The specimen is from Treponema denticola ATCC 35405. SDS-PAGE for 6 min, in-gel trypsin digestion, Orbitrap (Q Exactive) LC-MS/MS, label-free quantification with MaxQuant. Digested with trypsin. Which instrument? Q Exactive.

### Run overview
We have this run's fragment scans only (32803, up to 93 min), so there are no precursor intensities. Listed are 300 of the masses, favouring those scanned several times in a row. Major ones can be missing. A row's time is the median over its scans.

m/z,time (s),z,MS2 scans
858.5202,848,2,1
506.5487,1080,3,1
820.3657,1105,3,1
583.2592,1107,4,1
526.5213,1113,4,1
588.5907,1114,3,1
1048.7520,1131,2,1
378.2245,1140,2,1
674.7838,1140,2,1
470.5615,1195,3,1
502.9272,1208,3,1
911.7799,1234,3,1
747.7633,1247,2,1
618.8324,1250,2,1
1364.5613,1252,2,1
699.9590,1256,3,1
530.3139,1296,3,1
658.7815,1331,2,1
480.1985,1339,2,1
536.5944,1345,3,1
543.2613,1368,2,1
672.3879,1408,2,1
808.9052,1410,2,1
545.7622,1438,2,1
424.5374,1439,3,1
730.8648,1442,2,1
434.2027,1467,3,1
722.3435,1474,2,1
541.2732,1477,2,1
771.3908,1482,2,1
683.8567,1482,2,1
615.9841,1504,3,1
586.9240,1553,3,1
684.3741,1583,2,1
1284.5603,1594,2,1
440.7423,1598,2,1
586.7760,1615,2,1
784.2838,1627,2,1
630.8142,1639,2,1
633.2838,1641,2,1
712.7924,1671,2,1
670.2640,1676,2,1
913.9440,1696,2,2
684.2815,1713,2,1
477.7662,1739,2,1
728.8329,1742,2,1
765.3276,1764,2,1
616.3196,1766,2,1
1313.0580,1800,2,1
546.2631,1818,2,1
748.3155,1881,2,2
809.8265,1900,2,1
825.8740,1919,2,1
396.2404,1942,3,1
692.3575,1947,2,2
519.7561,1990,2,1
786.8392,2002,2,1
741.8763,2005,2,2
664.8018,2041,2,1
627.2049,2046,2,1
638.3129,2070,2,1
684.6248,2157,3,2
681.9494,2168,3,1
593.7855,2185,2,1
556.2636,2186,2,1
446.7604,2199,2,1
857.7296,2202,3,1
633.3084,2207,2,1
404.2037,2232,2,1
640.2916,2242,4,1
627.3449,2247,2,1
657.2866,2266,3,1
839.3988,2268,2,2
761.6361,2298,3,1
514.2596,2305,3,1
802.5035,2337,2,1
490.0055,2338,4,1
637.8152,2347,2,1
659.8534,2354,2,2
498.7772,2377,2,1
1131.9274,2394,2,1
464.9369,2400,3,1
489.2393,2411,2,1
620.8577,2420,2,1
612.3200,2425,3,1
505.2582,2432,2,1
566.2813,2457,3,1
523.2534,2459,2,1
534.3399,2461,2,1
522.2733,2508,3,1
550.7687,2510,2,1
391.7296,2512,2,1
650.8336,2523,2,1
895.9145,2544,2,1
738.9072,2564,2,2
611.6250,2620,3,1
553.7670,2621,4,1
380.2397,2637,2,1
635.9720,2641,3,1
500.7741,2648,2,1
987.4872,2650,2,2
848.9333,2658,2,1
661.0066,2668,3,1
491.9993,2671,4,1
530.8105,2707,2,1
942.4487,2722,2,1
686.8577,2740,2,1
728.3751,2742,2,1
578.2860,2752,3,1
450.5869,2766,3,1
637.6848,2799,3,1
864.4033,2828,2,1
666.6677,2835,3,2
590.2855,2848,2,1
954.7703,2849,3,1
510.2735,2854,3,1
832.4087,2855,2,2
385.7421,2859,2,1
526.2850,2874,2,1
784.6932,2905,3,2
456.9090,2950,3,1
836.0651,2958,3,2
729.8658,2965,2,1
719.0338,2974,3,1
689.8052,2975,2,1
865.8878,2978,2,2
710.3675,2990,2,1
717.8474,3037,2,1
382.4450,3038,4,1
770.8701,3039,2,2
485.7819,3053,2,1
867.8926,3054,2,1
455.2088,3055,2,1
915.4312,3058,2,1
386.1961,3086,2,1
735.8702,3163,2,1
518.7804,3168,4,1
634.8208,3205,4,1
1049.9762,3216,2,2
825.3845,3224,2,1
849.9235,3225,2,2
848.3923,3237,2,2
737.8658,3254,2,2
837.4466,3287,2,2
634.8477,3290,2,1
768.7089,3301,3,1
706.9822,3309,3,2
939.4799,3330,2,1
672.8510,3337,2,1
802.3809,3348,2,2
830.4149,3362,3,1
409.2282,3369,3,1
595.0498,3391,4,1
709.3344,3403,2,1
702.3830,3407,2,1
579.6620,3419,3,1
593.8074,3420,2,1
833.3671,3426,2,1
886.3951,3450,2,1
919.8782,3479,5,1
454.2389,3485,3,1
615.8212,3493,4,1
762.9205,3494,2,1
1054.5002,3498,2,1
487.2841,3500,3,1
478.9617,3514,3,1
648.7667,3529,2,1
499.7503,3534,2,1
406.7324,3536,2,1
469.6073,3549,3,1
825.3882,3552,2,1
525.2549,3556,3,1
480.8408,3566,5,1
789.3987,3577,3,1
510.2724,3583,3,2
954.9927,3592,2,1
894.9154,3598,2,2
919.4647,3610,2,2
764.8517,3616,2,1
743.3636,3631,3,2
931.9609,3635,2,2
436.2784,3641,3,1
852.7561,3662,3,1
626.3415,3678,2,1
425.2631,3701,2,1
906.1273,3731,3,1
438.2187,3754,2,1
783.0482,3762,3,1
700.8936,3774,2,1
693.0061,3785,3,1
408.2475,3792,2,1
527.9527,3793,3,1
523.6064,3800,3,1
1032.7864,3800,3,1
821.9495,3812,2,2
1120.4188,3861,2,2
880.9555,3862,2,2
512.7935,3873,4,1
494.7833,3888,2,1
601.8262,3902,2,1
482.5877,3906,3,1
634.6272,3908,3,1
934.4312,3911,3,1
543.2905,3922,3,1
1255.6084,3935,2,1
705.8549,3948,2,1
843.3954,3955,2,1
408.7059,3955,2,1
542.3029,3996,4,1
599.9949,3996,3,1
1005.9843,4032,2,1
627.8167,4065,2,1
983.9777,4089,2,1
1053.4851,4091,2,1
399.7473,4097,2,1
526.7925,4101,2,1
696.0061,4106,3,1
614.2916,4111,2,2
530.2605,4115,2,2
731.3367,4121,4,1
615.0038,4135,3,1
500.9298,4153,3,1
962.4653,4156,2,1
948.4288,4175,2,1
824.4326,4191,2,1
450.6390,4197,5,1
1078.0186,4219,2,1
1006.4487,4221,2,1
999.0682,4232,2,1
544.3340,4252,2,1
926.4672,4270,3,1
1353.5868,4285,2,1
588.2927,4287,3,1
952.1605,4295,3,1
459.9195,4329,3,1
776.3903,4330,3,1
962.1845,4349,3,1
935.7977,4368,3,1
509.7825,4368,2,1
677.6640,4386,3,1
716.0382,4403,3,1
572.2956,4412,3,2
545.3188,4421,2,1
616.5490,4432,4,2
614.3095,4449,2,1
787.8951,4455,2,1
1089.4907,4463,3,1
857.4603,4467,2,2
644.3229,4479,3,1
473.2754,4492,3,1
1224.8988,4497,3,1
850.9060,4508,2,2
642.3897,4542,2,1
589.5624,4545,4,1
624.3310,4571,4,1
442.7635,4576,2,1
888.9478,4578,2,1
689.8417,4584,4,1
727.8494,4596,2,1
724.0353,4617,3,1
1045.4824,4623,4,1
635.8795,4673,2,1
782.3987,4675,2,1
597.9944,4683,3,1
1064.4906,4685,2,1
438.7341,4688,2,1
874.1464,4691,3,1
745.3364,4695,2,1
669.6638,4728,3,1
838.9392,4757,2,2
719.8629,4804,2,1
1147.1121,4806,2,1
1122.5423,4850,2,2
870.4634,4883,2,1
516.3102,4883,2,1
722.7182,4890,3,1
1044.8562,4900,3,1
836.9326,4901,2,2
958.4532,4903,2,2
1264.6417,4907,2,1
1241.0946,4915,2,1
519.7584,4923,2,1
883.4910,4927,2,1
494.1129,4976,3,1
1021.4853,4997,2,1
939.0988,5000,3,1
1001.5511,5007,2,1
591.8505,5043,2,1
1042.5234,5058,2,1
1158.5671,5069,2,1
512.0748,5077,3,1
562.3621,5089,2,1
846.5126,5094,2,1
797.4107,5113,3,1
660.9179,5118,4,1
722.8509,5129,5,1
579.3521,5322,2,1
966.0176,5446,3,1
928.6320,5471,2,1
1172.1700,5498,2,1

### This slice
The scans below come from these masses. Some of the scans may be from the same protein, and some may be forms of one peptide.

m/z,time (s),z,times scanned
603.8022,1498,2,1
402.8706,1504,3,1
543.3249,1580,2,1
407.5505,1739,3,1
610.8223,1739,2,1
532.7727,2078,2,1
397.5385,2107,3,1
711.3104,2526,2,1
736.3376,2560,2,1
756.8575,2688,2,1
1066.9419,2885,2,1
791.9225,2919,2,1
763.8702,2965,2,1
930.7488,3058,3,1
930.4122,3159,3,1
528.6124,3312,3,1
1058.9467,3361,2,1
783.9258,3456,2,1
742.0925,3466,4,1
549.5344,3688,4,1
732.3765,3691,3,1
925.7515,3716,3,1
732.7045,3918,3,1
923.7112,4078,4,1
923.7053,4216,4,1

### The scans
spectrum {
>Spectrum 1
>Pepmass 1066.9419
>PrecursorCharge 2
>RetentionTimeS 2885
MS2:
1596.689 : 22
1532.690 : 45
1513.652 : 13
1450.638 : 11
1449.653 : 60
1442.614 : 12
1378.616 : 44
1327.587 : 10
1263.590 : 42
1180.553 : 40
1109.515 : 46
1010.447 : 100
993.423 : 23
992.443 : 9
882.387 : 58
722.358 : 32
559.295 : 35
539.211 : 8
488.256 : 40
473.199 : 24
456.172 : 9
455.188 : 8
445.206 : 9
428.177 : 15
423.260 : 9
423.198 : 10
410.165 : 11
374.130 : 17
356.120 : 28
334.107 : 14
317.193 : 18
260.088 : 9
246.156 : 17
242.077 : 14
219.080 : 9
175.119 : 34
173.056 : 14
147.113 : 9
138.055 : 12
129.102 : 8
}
Peak assignments: 175.119 = y1 +R; 246.156 = y2 +A; 317.193 = y3 +A; 488.256 = y5 +GN; 559.295 = y6 +A; 722.358 = y7 +Y; 882.387 = y8 +C[Carbamidomethyl]; 1010.447 = y9 +Q; 1109.515 = y10 +V; 1180.553 = y11 +A; 1327.587 = y12 +M[Oxidation]; 1442.614 = y13 +D; 1513.652 = y14 +A; 173.056 = b2 +DG; 260.088 = b3 +S; 374.130 = b4 +N; 473.199 = b5 +V; 993.423 = y9-NH3; 1263.590 = y12-CH4SO; 1378.616 = y13-CH4SO; 1449.653 = y14-CH4SO; 1596.689 = y15-CH4SO; 242.077 = b3-H2O; 356.120 = b4-H2O; 455.188 = b5-H2O; 456.172 = b5-NH3; 445.206 = a5; 219.080 = int. M[Oxidation]A; 334.107 = int. M[Oxidation]AD
Best candidate: DGSNVM[Oxidation]ADM[Oxidation]AVQC[Carbamidomethyl]YAGNAAR
Certainty: very high, 99%
From: Urocanate hydratase (hutU, Q73JG9)

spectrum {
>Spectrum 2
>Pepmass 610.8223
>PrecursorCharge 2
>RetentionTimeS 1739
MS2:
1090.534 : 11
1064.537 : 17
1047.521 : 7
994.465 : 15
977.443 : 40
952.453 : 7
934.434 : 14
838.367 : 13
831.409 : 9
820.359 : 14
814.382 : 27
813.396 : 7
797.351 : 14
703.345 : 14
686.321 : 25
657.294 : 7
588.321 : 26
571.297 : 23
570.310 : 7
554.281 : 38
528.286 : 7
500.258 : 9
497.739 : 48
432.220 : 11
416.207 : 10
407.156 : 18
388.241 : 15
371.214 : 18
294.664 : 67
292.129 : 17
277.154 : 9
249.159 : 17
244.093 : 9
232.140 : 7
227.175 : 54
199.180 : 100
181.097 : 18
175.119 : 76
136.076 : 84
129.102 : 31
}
Peak assignments: 175.119 = y1 +R; 388.241 = y3 +GR; 588.321 = y5 +AE; 294.664 = y5(2+); 703.345 = y6 +D; 831.409 = y7 +Q; 416.207 = y7(2+); 994.465 = y8 +Y; 497.739 = y8(2+); 554.281 = y9(2+) +L; 227.175 = b2 +IL; 371.214 = y3-NH3; 500.258 = y4-NH3; 570.310 = y5-H2O; 571.297 = y5-NH3; 686.321 = y6-NH3; 813.396 = y7-H2O; 814.382 = y7-NH3; 977.443 = y8-NH3; 1090.534 = y9-NH3; 199.180 = a2; 244.093 = int. QD; 249.159 = int. LY-CO; 277.154 = int. LY; 292.129 = int. YQ; 407.156 = int. YQD; 136.076 = imm(Y)
Best candidate: ILYQDAEGRR
Certainty: very high, 99%
From: Urocanate hydratase (hutU, Q73JG9)

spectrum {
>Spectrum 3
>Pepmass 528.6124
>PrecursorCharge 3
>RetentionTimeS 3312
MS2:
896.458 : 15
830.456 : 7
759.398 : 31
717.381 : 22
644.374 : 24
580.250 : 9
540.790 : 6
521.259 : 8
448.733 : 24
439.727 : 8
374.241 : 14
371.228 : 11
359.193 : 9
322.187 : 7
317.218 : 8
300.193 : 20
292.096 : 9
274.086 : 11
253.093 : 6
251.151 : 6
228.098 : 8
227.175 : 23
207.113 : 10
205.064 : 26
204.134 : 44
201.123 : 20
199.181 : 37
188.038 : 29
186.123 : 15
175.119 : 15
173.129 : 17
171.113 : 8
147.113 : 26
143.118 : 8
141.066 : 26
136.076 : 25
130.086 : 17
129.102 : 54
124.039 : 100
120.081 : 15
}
Peak assignments: 147.113 = y1 +K; 204.134 = y2 +G; 317.218 = y3 +I; 374.241 = y4 +G; 644.374 = y8; 759.398 = y9 +N[Deamidated]; 896.458 = y10 +H; 448.733 = y10(2+); 540.790 = y12(2+) +AL; 205.064 = b2 +GM[Oxidation]; 292.096 = b3 +S; 129.102 = y1-H2O; 130.086 = y1-NH3; 186.123 = y2-H2O; 300.193 = y3-NH3; 141.066 = b2-CH4SO; 228.098 = b3-CH4SO; 274.086 = b3-H2O; 322.187 = int. ALH; 371.228 = int. SLVA
Best candidate: GM[Oxidation]SLVALHN[Deamidated]GGGVGIGK
Certainty: very high, 99%
From: Urocanate hydratase (hutU, Q73JG9)

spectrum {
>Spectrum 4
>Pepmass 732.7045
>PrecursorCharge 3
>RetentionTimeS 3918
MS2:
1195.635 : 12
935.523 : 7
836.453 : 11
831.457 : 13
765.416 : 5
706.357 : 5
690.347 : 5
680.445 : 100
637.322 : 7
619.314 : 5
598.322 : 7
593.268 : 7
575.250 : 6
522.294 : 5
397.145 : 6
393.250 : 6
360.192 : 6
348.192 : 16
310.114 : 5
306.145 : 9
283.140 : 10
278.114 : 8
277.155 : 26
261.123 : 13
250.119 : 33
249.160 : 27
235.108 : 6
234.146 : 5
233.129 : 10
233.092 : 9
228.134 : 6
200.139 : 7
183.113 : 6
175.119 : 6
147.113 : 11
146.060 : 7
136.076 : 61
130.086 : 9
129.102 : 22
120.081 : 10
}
Peak assignments: 147.113 = y1 +K; 393.250 = y3 +FV; 522.294 = y4 +E; 637.322 = y5 +D; 765.416 = y6 +K; 836.453 = y7 +A; 935.523 = y8 +V; 1195.635 = y10 +PY; 598.322 = y10(2+); 278.114 = b2 +NY; 129.102 = y1-H2O; 130.086 = y1-NH3; 619.314 = y5-H2O; 250.119 = a2; 310.114 = int. N[Deamidated]GH; 360.192 = int. PYV; 397.145 = int. SN[Deamidated]GH; 120.081 = imm(F); 136.076 = imm(Y)
Best candidate: NYSN[Deamidated]GHITIPYVAKDEFVK
Certainty: high, 85%
From: Urocanate hydratase (hutU, Q73JG9)

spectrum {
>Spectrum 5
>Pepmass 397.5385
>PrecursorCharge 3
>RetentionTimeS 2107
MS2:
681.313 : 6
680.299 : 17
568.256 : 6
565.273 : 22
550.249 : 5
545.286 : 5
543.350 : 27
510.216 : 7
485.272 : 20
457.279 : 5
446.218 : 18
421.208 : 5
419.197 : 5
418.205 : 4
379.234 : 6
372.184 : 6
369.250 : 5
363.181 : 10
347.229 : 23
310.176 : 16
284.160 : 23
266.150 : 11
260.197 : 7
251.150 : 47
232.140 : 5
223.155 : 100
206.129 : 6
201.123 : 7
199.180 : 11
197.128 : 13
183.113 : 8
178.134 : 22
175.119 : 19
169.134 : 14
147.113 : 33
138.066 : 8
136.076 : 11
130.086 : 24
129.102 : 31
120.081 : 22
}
Peak assignments: 175.119 = y1 +R; 232.140 = y2 +G; 363.181 = y3 +M; 510.216 = y4 +M[Oxidation]; 485.272 = b5; 446.218 = y4-CH4SO; 545.286 = y5-CH4SO; 457.279 = a5
Best candidate: KGEIGPVM[Oxidation]MGR
Certainty: high, 85%
From: Urocanate hydratase (hutU, Q73JG9)

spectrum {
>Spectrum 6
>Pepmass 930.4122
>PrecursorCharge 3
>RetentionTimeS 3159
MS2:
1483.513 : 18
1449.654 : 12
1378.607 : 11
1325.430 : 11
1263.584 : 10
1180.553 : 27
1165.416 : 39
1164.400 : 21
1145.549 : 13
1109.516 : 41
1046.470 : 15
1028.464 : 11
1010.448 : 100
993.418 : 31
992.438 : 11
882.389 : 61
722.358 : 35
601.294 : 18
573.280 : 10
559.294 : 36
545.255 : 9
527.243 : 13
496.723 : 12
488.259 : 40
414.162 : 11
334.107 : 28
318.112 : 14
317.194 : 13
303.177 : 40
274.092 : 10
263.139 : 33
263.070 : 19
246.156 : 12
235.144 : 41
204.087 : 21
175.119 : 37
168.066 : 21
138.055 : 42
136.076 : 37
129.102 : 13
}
Relative to scan 1, this peptide measures about 656.35 Da heavier. Shared peaks include that scan's y3, y5, y6, y7, y8, y9, y10 and y11.
Peak assignments: 175.119 = y1 +R; 246.156 = y2 +A; 317.194 = y3 +A; 488.259 = y5 +GN; 559.294 = y6 +A; 722.358 = y7 +Y; 882.389 = y8 +C[Carbamidomethyl]; 1010.448 = y9 +Q; 1109.516 = y10 +V; 1180.553 = y11 +A; 545.255 = b5; 1046.470 = b10; 1145.549 = b11 +V; 573.280 = b11(2+); 993.418 = y9-NH3; 1263.584 = y12-CH4SO; 1449.654 = y14-CH4SO; 414.162 = b4-H2O; 527.243 = b5-H2O; 1028.464 = b10-H2O; 263.070 = int. DM[Oxidation]; 318.112 = int. MAD; 334.107 = int. ADM[Oxidation]; 136.076 = imm(Y)
Best candidate: ETSNIKDGSNVMADM[Oxidation]AVQC[Carbamidomethyl]YAGNAAR
Certainty: low, 55%
Alternatives: ETSNIKDGSNVM[Oxidation]ADMAVQC[Carbamidomethyl]YAGNAAR - low, 40%
From: Urocanate hydratase (hutU, Q73JG9)

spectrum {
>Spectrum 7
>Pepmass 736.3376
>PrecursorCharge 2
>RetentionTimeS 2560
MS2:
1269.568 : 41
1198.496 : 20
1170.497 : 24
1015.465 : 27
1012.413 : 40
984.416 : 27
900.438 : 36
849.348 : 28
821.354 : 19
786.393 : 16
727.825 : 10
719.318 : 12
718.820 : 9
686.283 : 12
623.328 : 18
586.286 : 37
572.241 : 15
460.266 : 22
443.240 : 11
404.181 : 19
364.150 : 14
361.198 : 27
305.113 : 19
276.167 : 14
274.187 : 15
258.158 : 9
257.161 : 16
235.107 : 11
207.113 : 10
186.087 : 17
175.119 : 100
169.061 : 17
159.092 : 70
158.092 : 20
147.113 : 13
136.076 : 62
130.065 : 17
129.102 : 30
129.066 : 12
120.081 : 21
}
Peak assignments: 175.119 = y1 +R; 274.187 = y2 +V; 460.266 = y3 +W; 623.328 = y4 +Y; 786.393 = y5 +Y; 900.438 = y6 +N; 1015.465 = y7 +D; 586.286 = y8(2+) +R; 186.087 = b2 +GQ; 572.241 = b5 +DRD; 686.283 = b6 +N; 849.348 = b7 +Y; 1012.413 = b8 +Y; 1198.496 = b9 +W; 257.161 = y2-NH3; 443.240 = y3-NH3; 1269.568 = y9-NH3; 169.061 = b2-NH3; 158.092 = a2; 821.354 = a7; 984.416 = a8; 1170.497 = a9; 727.825 = precursor-NH3(2+); 136.076 = imm(Y); 159.092 = imm(W)
Best candidate: GQDRDNYYWVR
Certainty: very high, 99%
From: Urocanate hydratase (hutU, Q73JG9)

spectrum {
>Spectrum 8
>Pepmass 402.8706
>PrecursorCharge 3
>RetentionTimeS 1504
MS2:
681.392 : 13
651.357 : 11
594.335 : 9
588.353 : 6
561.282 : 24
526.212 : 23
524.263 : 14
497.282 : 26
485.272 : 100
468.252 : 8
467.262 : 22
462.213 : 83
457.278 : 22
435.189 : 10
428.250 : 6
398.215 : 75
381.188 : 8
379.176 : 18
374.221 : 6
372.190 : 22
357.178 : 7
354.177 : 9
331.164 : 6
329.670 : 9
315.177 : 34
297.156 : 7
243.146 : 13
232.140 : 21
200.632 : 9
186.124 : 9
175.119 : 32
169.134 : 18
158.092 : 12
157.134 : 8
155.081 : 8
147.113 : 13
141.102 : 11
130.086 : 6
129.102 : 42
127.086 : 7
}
Relative to scan 5, this peptide measures about 16.00 Da heavier. Recurring here: that scan's b5, y1 and y2. Shifted by that mass: scan 5's y3 to 379.176, y4 to 526.212.
Peak assignments: 175.119 = y1 +R; 232.140 = y2 +G; 379.176 = y3 +M[Oxidation]; 526.212 = y4 +M[Oxidation]; 186.124 = b2 +KG; 428.250 = b4 +EI; 485.272 = b5 +G; 681.392 = b7 +PV; 158.092 = y1-NH3; 315.177 = y3-CH4SO; 462.213 = y4-CH4SO; 561.282 = y5-CH4SO; 297.156 = b3-H2O; 467.262 = b5-H2O; 457.278 = a5; 357.178 = int. GEIG
Best candidate: KGEIGPVM[Oxidation]M[Oxidation]GR
Certainty: very high, 99%
From: Urocanate hydratase (hutU, Q73JG9)

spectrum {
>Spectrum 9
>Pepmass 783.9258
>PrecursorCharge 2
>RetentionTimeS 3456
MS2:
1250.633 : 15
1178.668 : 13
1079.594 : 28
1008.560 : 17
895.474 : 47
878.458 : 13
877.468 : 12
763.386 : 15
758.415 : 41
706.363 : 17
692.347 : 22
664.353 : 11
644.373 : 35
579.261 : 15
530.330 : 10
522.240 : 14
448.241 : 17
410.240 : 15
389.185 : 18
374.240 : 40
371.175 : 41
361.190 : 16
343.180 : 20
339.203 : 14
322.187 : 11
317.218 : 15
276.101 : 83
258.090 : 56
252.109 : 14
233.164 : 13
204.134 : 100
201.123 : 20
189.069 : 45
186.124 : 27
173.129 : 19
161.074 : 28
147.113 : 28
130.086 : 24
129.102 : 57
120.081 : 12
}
Relative to scan 3, this peptide measures about 16.98 Da lighter. Recurring here: that scan's y1, y2, y3, y4 and y8.
Peak assignments: 147.113 = y1 +K; 204.134 = y2 +G; 317.218 = y3 +I; 374.240 = y4 +G; 530.330 = y6 +GV; 644.373 = y8 +GG; 758.415 = y9 +N; 895.474 = y10 +H; 448.241 = y10(2+); 1008.560 = y11 +L; 1079.594 = y12 +A; 1178.668 = y13 +V; 189.069 = b2 +GM; 276.101 = b3 +S; 389.185 = b4 +L; 1250.633 = b14; 129.102 = y1-H2O; 130.086 = y1-NH3; 186.124 = y2-H2O; 258.090 = b3-H2O; 371.175 = b4-H2O; 161.074 = a2; 361.190 = a4; 173.129 = int. SL-CO; 201.123 = int. SL; 252.109 = int. HN; 322.187 = int. ALH
Best candidate: GMSLVALHNGGGVGIGK
Certainty: very high, 99%
From: Urocanate hydratase (hutU, Q73JG9)

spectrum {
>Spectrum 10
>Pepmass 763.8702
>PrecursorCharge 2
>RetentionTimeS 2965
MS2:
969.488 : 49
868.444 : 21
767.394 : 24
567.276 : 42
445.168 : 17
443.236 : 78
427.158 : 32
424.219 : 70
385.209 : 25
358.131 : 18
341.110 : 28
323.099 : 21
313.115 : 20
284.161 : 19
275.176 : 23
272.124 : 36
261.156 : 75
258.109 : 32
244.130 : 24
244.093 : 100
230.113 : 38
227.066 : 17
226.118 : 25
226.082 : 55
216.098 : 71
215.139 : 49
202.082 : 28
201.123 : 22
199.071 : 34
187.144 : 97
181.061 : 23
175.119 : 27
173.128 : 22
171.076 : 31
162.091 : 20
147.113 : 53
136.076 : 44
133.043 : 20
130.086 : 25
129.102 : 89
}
Peak assignments: 147.113 = y1 +K; 261.156 = y2 +N; 424.219 = y3 +Y; 567.276 = y4 +E[Methyl]; 767.394 = y6 +SI; 868.444 = y7 +T; 969.488 = y8 +T; 244.093 = b2 +NE; 358.131 = b3 +N; 445.168 = b4 +S; 129.102 = y1-H2O; 130.086 = y1-NH3; 244.130 = y2-NH3; 226.082 = b2-H2O; 227.066 = b2-NH3; 341.110 = b3-NH3; 427.158 = b4-H2O; 216.098 = a2; 173.128 = int. SI-CO; 187.144 = int. IT-CO; 201.123 = int. SI; 202.082 = int. NS; 215.139 = int. IT; 136.076 = imm(Y)
Best candidate: NENSITTSIE[Methyl]YNK
Certainty: high, 90%
From: Urocanate hydratase (hutU, Q73JG9)

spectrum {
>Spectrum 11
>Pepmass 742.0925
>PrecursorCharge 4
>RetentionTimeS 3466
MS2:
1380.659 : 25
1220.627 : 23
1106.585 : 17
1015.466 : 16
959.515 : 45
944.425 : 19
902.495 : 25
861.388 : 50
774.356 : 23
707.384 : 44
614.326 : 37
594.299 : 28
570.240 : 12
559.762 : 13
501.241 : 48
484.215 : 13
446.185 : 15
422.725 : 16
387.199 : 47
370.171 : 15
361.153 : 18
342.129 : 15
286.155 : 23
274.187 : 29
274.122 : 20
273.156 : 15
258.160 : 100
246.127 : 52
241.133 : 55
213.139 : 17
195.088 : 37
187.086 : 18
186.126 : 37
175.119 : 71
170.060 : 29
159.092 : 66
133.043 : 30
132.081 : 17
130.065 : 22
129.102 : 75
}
Peak assignments: 175.119 = y1 +R; 387.199 = y3 +PD; 501.241 = y4 +N; 614.326 = y5 +I; 774.356 = y6 +C[Carbamidomethyl]; 861.388 = y7 +S; 286.155 = b2 +WV; 446.185 = b3 +C[Carbamidomethyl]; 370.171 = y3-NH3; 484.215 = y4-NH3; 944.425 = y8-CH4SO; 1015.466 = y9-CH4SO; 258.160 = a2; 273.156 = int. SGK; 342.129 = int. PED; 361.153 = int. C[Carbamidomethyl]LS; 570.240 = int. PEDLD; 133.043 = imm(C(cam)); 159.092 = imm(W)
Best candidate: WVC[Carbamidomethyl]LSGKPEDLDKTDAAAM[Oxidation]SC[Carbamidomethyl]INPDR
Certainty: high, 90%
From: Urocanate hydratase (hutU, Q73JG9)
Another precursor seems to contribute: HGGGTIALHC[Carbamidomethyl]NFGPTSLTEVR, charge 3, m/z 742.04; its peaks: 195.088 = b2; 274.187 = y2; 594.299 = b7; 707.384 = b8; 902.495 = y8; 959.515 = y9; 1106.585 = y10; 1220.627 = y11; 1380.659 = y12

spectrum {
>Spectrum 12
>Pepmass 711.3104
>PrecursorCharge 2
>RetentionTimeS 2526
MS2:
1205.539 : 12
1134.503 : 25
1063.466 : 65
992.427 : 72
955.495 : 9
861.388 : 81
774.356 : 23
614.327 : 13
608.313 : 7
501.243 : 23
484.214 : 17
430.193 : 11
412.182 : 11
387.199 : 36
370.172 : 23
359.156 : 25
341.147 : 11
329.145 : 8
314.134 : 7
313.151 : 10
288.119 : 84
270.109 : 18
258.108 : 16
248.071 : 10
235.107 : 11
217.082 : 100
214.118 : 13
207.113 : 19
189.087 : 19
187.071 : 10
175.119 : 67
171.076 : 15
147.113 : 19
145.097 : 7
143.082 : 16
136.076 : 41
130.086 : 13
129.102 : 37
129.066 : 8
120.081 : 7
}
Relative to scan 11, the neutral mass is about 1543.73 Da lighter. Recurring here: scan 11's y1, y3, y4, y5, y6 and y7.
Peak assignments: 175.119 = y1 +R; 387.199 = y3 +PD; 501.243 = y4 +N; 614.327 = y5 +I; 774.356 = y6 +C[Carbamidomethyl]; 861.388 = y7 +S; 992.427 = y8 +M; 1063.466 = y9 +A; 1134.503 = y10 +A; 1205.539 = y11 +A; 217.082 = b2 +TD; 288.119 = b3 +A; 359.156 = b4 +A; 430.193 = b5 +A; 370.172 = y3-NH3; 484.214 = y4-NH3; 270.109 = b3-H2O; 341.147 = b4-H2O; 412.182 = b5-H2O; 189.087 = a2; 143.082 = int. AA; 187.071 = int. DA; 214.118 = int. AAA; 248.071 = int. SC[Carbamidomethyl]; 258.108 = int. DAA; 329.145 = int. DAAA
Best candidate: TDAAAMSC[Carbamidomethyl]INPDR
Certainty: very high, 99%
From: Urocanate hydratase (hutU, Q73JG9)

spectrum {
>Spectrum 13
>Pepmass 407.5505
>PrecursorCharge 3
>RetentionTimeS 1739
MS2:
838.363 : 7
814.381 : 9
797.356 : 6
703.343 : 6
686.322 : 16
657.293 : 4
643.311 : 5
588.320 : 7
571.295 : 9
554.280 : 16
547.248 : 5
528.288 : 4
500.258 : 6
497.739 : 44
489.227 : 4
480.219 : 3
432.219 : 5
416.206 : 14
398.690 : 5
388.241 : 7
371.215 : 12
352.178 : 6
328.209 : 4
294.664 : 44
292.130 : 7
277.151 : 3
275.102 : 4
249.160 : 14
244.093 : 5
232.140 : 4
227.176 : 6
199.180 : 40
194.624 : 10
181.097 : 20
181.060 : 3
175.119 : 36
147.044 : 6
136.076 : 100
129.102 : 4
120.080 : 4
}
The same neutral mass as scan 2, in a different charge state and at about the same time. Shared peaks include that scan's y1, y3, y5, y5(2+), y6, y7(2+), y8(2+) and y9(2+).
Peak assignments: 175.119 = y1 +R; 388.241 = y3 +GR; 194.624 = y3(2+); 588.320 = y5 +AE; 294.664 = y5(2+); 703.343 = y6 +D; 352.178 = y6(2+); 416.206 = y7(2+) +Q; 497.739 = y8(2+) +Y; 554.280 = y9(2+) +L; 227.176 = b2 +IL; 371.215 = y3-NH3; 500.258 = y4-NH3; 571.295 = y5-NH3; 686.322 = y6-NH3; 814.381 = y7-NH3; 489.227 = y8-NH3(2+); 199.180 = a2; 244.093 = int. QD; 292.130 = int. YQ; 136.076 = imm(Y)
Best candidate: ILYQDAEGRR
Certainty: very high, 99%
From: Urocanate hydratase (hutU, Q73JG9)

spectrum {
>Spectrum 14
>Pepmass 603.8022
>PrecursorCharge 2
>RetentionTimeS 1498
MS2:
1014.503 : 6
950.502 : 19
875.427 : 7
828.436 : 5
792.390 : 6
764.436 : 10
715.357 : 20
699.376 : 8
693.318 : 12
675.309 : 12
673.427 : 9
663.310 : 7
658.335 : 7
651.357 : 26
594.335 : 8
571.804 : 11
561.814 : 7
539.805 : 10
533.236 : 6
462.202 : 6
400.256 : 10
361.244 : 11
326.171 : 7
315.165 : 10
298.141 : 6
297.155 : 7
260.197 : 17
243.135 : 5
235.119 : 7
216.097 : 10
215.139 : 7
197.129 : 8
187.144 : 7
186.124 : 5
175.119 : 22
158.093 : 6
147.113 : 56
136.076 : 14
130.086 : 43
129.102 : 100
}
Peak assignments: 175.119 = y1 +R; 186.124 = b2 +KG; 315.165 = b3 +E; 243.135 = b5(2+) +IG; 828.436 = b8 +PVM[Oxidation]; 158.093 = y1-NH3; 658.335 = y6-CH4SO; 715.357 = y7-CH4SO; 875.427 = y8-NH3; 1014.503 = y10-CH4SO; 297.155 = b3-H2O; 298.141 = b3-NH3; 764.436 = b8-CH4SO; 571.804 = precursor-CH4SO(2+)
Best candidate: KGEIGPVM[Oxidation]M[Oxidation]GR
Certainty: high, 90%
From: Urocanate hydratase (hutU, Q73JG9)

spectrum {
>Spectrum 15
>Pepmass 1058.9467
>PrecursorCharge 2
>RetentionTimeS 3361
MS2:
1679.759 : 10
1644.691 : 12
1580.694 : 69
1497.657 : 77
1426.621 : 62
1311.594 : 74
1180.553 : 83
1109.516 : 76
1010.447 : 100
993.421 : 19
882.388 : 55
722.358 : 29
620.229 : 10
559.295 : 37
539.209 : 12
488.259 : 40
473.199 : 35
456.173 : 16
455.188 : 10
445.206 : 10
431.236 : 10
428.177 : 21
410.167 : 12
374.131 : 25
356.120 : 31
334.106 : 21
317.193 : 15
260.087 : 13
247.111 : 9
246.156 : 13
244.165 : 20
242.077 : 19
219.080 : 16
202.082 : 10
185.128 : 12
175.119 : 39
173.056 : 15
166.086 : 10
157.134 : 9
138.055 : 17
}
Against scan 1, this peptide measures about 15.99 Da lighter. The peaks in common include scan 1's y3, y5, y6, y7, y8, y9, y10 and y11. Moved by the same mass: scan 1's y12 to 1311.594, y13 to 1426.621, y14 to 1497.657.
Peak assignments: 175.119 = y1 +R; 246.156 = y2 +A; 317.193 = y3 +A; 431.236 = y4 +N; 488.259 = y5 +G; 559.295 = y6 +A; 722.358 = y7 +Y; 882.388 = y8 +C[Carbamidomethyl]; 1010.447 = y9 +Q; 1109.516 = y10 +V; 1180.553 = y11 +A; 1311.594 = y12 +M; 1426.621 = y13 +D; 1497.657 = y14 +A; 1644.691 = y15 +M[Oxidation]; 173.056 = b2 +DG; 260.087 = b3 +S; 374.131 = b4 +N; 473.199 = b5 +V; 620.229 = b6 +M[Oxidation]; 993.421 = y9-NH3; 1580.694 = y15-CH4SO; 1679.759 = y16-CH4SO; 242.077 = b3-H2O; 356.120 = b4-H2O; 455.188 = b5-H2O; 456.173 = b5-NH3; 445.206 = a5; 202.082 = int. SN; 219.080 = int. M[Oxidation]A; 247.111 = int. VM[Oxidation]; 334.106 = int. M[Oxidation]AD
Best candidate: DGSNVM[Oxidation]ADMAVQC[Carbamidomethyl]YAGNAAR
Certainty: very high, 99%
From: Urocanate hydratase (hutU, Q73JG9)

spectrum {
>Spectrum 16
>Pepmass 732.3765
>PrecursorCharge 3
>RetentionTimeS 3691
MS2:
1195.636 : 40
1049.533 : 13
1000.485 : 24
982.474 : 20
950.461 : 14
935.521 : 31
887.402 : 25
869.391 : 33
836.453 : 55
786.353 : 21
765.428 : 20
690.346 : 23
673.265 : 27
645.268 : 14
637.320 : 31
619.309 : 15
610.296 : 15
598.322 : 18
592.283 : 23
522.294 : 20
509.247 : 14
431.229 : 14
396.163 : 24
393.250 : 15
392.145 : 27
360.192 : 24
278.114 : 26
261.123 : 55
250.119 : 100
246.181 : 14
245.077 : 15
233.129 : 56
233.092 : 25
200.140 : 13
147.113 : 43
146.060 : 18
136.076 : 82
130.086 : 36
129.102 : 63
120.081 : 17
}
Against scan 4, the neutral mass is about 0.98 Da lighter. Shared peaks include scan 4's y1, y3, y4, y5, y7, y8, y10 and y10(2+).
Peak assignments: 147.113 = y1 +K; 246.181 = y2 +V; 393.250 = y3 +F; 522.294 = y4 +E; 637.320 = y5 +D; 836.453 = y7 +AK; 935.521 = y8 +V; 1195.636 = y10 +PY; 598.322 = y10(2+); 278.114 = b2 +NY; 673.265 = b6; 786.353 = b7 +I; 887.402 = b8 +T; 1000.485 = b9 +I; 129.102 = y1-H2O; 130.086 = y1-NH3; 619.309 = y5-H2O; 869.391 = b8-H2O; 982.474 = b9-H2O; 250.119 = a2; 200.140 = int. AK; 233.129 = int. PY-CO; 245.077 = int. DE; 261.123 = int. PY; 360.192 = int. PYV; 392.145 = int. DEF; 396.163 = int. SNGH; 431.229 = int. PYVA; 120.081 = imm(F); 136.076 = imm(Y)
Best candidate: NYSNGHITIPYVAKDEFVK
Certainty: very high, 99%
From: Urocanate hydratase (hutU, Q73JG9)

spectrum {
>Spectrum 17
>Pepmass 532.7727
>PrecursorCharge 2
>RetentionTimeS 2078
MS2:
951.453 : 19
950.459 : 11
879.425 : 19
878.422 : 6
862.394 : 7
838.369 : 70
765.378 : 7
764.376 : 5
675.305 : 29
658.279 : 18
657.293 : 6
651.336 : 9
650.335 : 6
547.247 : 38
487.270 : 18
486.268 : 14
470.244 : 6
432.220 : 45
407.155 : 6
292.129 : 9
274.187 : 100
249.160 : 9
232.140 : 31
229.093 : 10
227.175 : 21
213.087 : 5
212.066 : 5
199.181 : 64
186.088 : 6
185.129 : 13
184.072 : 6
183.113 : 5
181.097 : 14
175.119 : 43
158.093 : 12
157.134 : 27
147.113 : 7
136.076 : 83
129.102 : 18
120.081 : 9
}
Compared with scan 13, the neutral mass is about 156.10 Da lighter. The peaks in common include scan 13's b2 and y1. Shifted by that mass: scan 13's y3 to 232.140 (y2 here), y5 to 432.220 (y4 here), y6 to 547.247 (y5 here).
Peak assignments: 175.119 = y1 +R; 232.140 = y2 +G; 432.220 = y4 +AE; 547.247 = y5 +D; 675.305 = y6 +Q; 838.369 = y7 +Y; 951.453 = y8 +L; 227.175 = b2 +IL; 158.093 = y1-NH3; 657.293 = y6-H2O; 658.279 = y6-NH3; 199.181 = a2; 292.129 = int. YQ; 407.155 = int. YQD; 136.076 = imm(Y)
Best candidate: ILYQDAEGR
Certainty: very high, 99%
From: Urocanate hydratase (hutU, Q73JG9)

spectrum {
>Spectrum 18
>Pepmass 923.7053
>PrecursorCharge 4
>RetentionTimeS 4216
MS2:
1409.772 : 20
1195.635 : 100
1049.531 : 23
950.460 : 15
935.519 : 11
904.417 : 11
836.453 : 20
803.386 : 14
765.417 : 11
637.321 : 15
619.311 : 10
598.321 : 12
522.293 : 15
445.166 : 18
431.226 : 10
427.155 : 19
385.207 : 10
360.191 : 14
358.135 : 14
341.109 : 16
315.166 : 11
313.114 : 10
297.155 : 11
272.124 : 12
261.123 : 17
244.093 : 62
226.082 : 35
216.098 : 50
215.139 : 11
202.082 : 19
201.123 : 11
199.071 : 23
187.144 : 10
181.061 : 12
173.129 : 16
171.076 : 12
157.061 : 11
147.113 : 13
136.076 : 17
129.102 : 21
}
Peak assignments: 147.113 = y1 +K; 522.293 = y4 +EFV; 637.321 = y5 +D; 765.417 = y6 +K; 836.453 = y7 +A; 935.519 = y8 +V; 1195.635 = y10 +PY; 598.321 = y10(2+); 1409.772 = y12 +TI; 244.093 = b2 +NE; 358.135 = b3 +N; 445.166 = b4 +S; 129.102 = y1-H2O; 619.311 = y5-H2O; 226.082 = b2-H2O; 341.109 = b3-NH3; 427.155 = b4-H2O; 216.098 = a2; 173.129 = int. SI-CO; 187.144 = int. IT-CO; 201.123 = int. SI; 202.082 = int. NS; 215.139 = int. IT; 261.123 = int. PY; 297.155 = int. NSI-H2O; 315.166 = int. NSI; 360.191 = int. PYV; 431.226 = int. PYVA; 136.076 = imm(Y)
Best candidate: NENSITTSIEYNKNYSN[Deamidated]GHITIPYVAKDEFVK with an M+2 precursor
Certainty: low, 60%
Alternatives: NENSITTSIEYNKN[Deamidated]YSNGHITIPYVAKDEFVK with an M+2 precursor - very low, 15%; NENSITTSIEYN[Deamidated]KNYSNGHITIPYVAKDEFVK with an M+2 precursor - very low, 15%
From: Urocanate hydratase (hutU, Q73JG9)

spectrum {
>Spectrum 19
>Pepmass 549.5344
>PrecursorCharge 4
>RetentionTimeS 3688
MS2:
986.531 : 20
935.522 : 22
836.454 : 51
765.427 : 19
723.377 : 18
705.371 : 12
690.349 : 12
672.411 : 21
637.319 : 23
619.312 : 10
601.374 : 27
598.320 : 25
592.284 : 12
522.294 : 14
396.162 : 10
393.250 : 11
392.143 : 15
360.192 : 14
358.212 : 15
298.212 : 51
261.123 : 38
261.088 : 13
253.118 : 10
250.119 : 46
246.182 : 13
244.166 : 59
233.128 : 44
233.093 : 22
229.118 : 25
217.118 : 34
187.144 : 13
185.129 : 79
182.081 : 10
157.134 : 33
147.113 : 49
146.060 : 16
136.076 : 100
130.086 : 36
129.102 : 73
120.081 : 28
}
Same neutral mass as scan 16, in a different charge state and at about the same time. Shared peaks include that scan's y1, y2, y3, y4, y5, y7, y8 and y10(2+).
Peak assignments: 147.113 = y1 +K; 246.182 = y2 +V; 393.250 = y3 +F; 522.294 = y4 +E; 637.319 = y5 +D; 836.454 = y7 +AK; 935.522 = y8 +V; 598.320 = y10(2+) +PY; 129.102 = y1-H2O; 130.086 = y1-NH3; 619.312 = y5-H2O; 261.088 = b2-NH3; 250.119 = a2; 233.128 = int. PY-CO; 261.123 = int. PY; 360.192 = int. PYV; 396.162 = int. SNGH; 120.081 = imm(F); 136.076 = imm(Y)
Best candidate: NYSNGHITIPYVAKDEFVK
Certainty: very high, 99%
From: Urocanate hydratase (hutU, Q73JG9)

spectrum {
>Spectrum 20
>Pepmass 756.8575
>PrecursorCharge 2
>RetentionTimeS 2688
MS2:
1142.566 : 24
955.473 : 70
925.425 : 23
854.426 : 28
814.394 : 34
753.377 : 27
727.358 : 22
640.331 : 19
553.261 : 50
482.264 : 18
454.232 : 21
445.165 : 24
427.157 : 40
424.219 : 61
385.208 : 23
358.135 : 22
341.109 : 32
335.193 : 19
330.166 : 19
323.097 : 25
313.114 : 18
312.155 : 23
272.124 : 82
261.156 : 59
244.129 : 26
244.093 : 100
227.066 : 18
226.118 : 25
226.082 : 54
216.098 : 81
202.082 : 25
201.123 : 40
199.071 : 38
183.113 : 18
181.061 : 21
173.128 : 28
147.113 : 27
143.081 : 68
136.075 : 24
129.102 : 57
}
Relative to scan 10, this peptide measures about 14.03 Da lighter. The peaks in common include scan 10's b2, b3, b4, y1, y2 and y3. Moved by the same mass: scan 10's y4 to 553.261, y6 to 753.377, y7 to 854.426, y8 to 955.473.
Peak assignments: 147.113 = y1 +K; 261.156 = y2 +N; 424.219 = y3 +Y; 553.261 = y4 +E; 753.377 = y6 +SI; 854.426 = y7 +T; 955.473 = y8 +T; 244.093 = b2 +NE; 358.135 = b3 +N; 445.165 = b4 +S; 129.102 = y1-H2O; 244.129 = y2-NH3; 226.082 = b2-H2O; 227.066 = b2-NH3; 341.109 = b3-NH3; 427.157 = b4-H2O; 216.098 = a2; 173.128 = int. SI-CO; 183.113 = int. SI-H2O; 201.123 = int. SI; 202.082 = int. NS; 312.155 = int. SIE-H2O; 330.166 = int. SIE; 136.075 = imm(Y)
Best candidate: NENSITTSIEYNK
Certainty: high, 90%
From: Urocanate hydratase (hutU, Q73JG9)

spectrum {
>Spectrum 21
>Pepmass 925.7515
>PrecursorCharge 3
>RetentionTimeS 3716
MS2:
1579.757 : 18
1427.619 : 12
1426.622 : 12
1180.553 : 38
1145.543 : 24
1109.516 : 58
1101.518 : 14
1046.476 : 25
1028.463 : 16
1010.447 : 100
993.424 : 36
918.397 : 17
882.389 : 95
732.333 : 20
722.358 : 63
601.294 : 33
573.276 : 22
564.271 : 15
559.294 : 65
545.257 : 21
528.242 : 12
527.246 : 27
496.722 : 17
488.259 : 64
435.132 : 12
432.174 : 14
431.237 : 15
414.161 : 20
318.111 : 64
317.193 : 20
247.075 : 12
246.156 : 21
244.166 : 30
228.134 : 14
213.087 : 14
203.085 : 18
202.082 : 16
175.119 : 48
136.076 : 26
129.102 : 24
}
Peak assignments: 175.119 = y1 +R; 246.156 = y2 +A; 317.193 = y3 +A; 431.237 = y4 +N; 488.259 = y5 +G; 559.294 = y6 +A; 722.358 = y7 +Y; 882.389 = y8 +C[Carbamidomethyl]; 1010.447 = y9 +Q; 1109.516 = y10 +V; 1180.553 = y11 +A; 1426.622 = y13 +DM; 432.174 = b4; 545.257 = b5 +I; 1046.476 = b10; 1145.543 = b11 +V; 573.276 = b11(2+); 213.087 = b2-H2O; 414.161 = b4-H2O; 527.246 = b5-H2O; 1028.463 = b10-H2O; 564.271 = b11-H2O(2+); 202.082 = int. SN; 203.085 = int. MA; 228.134 = int. NI; 247.075 = int. DM; 318.111 = int. MAD; 136.076 = imm(Y); 1427.619 = y13 13C
Best candidate: ETSNIKDGSNVMADMAVQC[Carbamidomethyl]YAGNAAR with an M+2 precursor
Certainty: very high, 99%
From: Urocanate hydratase (hutU, Q73JG9)

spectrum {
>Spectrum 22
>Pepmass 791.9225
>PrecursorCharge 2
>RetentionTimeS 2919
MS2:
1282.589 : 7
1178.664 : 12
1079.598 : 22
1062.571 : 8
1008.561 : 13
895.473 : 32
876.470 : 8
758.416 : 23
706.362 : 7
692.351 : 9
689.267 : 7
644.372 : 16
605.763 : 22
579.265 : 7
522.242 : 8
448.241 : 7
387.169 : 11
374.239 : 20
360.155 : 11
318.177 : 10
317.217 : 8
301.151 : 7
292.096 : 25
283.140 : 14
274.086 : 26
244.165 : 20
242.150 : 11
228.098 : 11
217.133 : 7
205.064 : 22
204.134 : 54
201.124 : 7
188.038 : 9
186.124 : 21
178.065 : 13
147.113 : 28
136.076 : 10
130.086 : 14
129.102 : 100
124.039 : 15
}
Against scan 3, the neutral mass is about 0.98 Da lighter. Recurring here: that scan's b2, b3, y1, y2, y3, y4 and y8. Moved by the same mass, divided by the ion's charge: scan 3's y9 to 758.416, y10 to 895.473, y10(2+) to 448.241.
Peak assignments: 147.113 = y1 +K; 204.134 = y2 +G; 317.217 = y3 +I; 374.239 = y4 +G; 644.372 = y8; 758.416 = y9 +N; 895.473 = y10 +H; 448.241 = y10(2+); 1008.561 = y11 +L; 1079.598 = y12 +A; 1178.664 = y13 +V; 205.064 = b2 +GM[Oxidation]; 292.096 = b3 +S; 129.102 = y1-H2O; 130.086 = y1-NH3; 186.124 = y2-H2O; 1062.571 = y12-NH3; 228.098 = b3-CH4SO; 274.086 = b3-H2O; 387.169 = b4-H2O; 201.124 = int. SL
Best candidate: GM[Oxidation]SLVALHNGGGVGIGK
Certainty: very high, 99%
From: Urocanate hydratase (hutU, Q73JG9)

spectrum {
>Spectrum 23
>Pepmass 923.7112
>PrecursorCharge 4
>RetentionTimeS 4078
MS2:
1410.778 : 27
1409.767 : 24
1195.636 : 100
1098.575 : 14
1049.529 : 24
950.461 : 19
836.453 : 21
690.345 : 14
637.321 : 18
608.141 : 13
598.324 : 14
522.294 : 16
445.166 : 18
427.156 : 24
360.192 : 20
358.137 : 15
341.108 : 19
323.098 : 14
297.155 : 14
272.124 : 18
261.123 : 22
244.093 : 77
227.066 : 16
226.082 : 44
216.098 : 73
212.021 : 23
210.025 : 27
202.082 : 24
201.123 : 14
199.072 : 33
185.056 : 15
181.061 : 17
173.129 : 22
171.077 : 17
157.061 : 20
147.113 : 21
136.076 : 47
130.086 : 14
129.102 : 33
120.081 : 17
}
Peak assignments: 147.113 = y1 +K; 522.294 = y4 +EFV; 637.321 = y5 +D; 836.453 = y7 +AK; 1098.575 = y9 +YV; 1195.636 = y10 +P; 598.324 = y10(2+); 1409.767 = y12 +TI; 244.093 = b2 +NE; 358.137 = b3 +N; 445.166 = b4 +S; 129.102 = y1-H2O; 130.086 = y1-NH3; 226.082 = b2-H2O; 227.066 = b2-NH3; 341.108 = b3-NH3; 427.156 = b4-H2O; 216.098 = a2; 173.129 = int. SI-CO; 201.123 = int. SI; 202.082 = int. NS; 261.123 = int. PY; 360.192 = int. PYV; 120.081 = imm(F); 136.076 = imm(Y); 1410.778 = y12 13C
Best candidate: NENSITTSIEYNKNYSNGHITIPYVAKDEFVK with an M+3 precursor
Certainty: moderate, 80%
Alternatives: NENSITTSIEYNKNYSN[Deamidated]GHITIPYVAKDEFVK with an M+2 precursor - very low, 5%
From: Urocanate hydratase (hutU, Q73JG9)

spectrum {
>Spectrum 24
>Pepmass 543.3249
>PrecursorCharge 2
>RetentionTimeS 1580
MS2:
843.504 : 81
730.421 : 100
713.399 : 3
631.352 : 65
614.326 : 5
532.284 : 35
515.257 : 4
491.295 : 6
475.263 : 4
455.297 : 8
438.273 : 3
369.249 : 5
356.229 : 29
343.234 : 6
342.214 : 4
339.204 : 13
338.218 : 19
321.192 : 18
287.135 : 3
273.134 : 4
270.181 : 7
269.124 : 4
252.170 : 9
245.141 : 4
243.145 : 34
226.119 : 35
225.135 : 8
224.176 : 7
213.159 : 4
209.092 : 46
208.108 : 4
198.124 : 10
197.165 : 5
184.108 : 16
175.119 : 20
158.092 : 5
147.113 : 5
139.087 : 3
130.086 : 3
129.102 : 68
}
Peak assignments: 175.119 = y1 +R; 475.263 = y4 +TQA; 532.284 = y5 +G; 631.352 = y6 +V; 730.421 = y7 +V; 843.504 = y8 +L; 243.145 = b2 +NK; 356.229 = b3 +L; 455.297 = b4 +V; 158.092 = y1-NH3; 515.257 = y5-NH3; 614.326 = y6-NH3; 713.399 = y7-NH3; 225.135 = b2-H2O; 226.119 = b2-NH3; 338.218 = b3-H2O; 339.204 = b3-NH3; 438.273 = b4-NH3; 213.159 = int. LV; 269.124 = int. GTQ-H2O; 287.135 = int. GTQ; 369.249 = int. LVVG
Best candidate: NKLVVGTQAR
Certainty: very high, 99%
From: Urocanate hydratase (hutU, Q73JG9)

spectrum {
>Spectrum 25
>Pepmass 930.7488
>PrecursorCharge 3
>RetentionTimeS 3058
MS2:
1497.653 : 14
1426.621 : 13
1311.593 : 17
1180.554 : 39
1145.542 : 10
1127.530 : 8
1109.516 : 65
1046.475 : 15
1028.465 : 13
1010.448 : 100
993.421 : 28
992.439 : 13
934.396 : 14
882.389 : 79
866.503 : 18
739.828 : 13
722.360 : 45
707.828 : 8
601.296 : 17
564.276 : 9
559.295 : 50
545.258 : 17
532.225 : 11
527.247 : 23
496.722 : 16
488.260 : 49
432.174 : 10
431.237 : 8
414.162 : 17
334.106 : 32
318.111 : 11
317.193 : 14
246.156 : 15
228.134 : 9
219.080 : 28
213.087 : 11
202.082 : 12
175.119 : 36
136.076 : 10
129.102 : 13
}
Peak assignments: 175.119 = y1 +R; 246.156 = y2 +A; 317.193 = y3 +A; 431.237 = y4 +N; 488.260 = y5 +G; 559.295 = y6 +A; 722.360 = y7 +Y; 882.389 = y8 +C[Carbamidomethyl]; 1010.448 = y9 +Q; 1109.516 = y10 +V; 1180.554 = y11 +A; 1311.593 = y12 +M; 1426.621 = y13 +D; 1497.653 = y14 +A; 432.174 = b4; 545.258 = b5 +I; 1046.475 = b10; 1145.542 = b11 +V; 739.828 = b14(2+) +M[Oxidation]AD; 993.421 = y9-NH3; 213.087 = b2-H2O; 414.162 = b4-H2O; 527.247 = b5-H2O; 1028.465 = b10-H2O; 1127.530 = b11-H2O; 202.082 = int. SN; 219.080 = int. M[Oxidation]A; 228.134 = int. NI; 318.111 = int. ADM; 334.106 = int. M[Oxidation]AD; 136.076 = imm(Y)
Best candidate: ETSNIKDGSNVM[Oxidation]ADMAVQC[Carbamidomethyl]YAGNAAR with an M+1 precursor
Certainty: very high, 99%
From: Urocanate hydratase (hutU, Q73JG9)

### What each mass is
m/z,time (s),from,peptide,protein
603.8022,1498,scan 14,KGEIGPVM[Oxidation]M[Oxidation]GR,hutU
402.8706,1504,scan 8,KGEIGPVM[Oxidation]M[Oxidation]GR,hutU
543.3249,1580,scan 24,NKLVVGTQAR,hutU
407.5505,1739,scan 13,ILYQDAEGRR,hutU
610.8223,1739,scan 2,ILYQDAEGRR,hutU
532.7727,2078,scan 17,ILYQDAEGR,hutU
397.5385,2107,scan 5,KGEIGPVM[Oxidation]MGR,hutU
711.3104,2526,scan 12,TDAAAMSC[Carbamidomethyl]INPDR,hutU
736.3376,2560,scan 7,GQDRDNYYWVR,hutU
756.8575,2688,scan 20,NENSITTSIEYNK,hutU
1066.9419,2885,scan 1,DGSNVM[Oxidation]ADM[Oxidation]AVQC[Carbamidomethyl]YAGNAAR,hutU
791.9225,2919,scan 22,GM[Oxidation]SLVALHNGGGVGIGK,hutU
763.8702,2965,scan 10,NENSITTSIE[Methyl]YNK,hutU
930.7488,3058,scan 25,ETSNIKDGSNVM[Oxidation]ADMAVQC[Carbamidomethyl]YAGNAAR with an M+1 precursor,hutU
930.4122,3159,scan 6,ETSNIKDGSNVMADM[Oxidation]AVQC[Carbamidomethyl]YAGNAAR (site uncertain),hutU
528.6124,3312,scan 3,GM[Oxidation]SLVALHN[Deamidated]GGGVGIGK,hutU
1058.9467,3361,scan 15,DGSNVM[Oxidation]ADMAVQC[Carbamidomethyl]YAGNAAR,hutU
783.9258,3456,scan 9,GMSLVALHNGGGVGIGK,hutU
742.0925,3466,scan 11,WVC[Carbamidomethyl]LSGKPEDLDKTDAAAM[Oxidation]SC[Carbamidomethyl]INPDR,hutU
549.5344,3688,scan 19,NYSNGHITIPYVAKDEFVK,hutU
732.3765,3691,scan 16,NYSNGHITIPYVAKDEFVK,hutU
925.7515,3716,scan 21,ETSNIKDGSNVMADMAVQC[Carbamidomethyl]YAGNAAR with an M+2 precursor,hutU
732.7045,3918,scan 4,NYSN[Deamidated]GHITIPYVAKDEFVK,hutU
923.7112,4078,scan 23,NENSITTSIEYNKNYSNGHITIPYVAKDEFVK with an M+3 precursor (uncertain),hutU
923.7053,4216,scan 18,NENSITTSIEYNKNYSN[Deamidated]GHITIPYVAKDEFVK with an M+2 precursor (uncertain),hutU

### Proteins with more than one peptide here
- Scans 1, 2, 3, 4, 5, 6, 7, 8, 9, 10, 11, 12, 13, 14, 15, 16, 17, 18, 19, 20, 21, 22, 23, 24 and 25: 13 peptides of Urocanate hydratase (hutU, Q73JG9). These scans cover residues 455-480, 482-492, 497-516, 528-538, 552-594 and 634-665 of its 674 residues.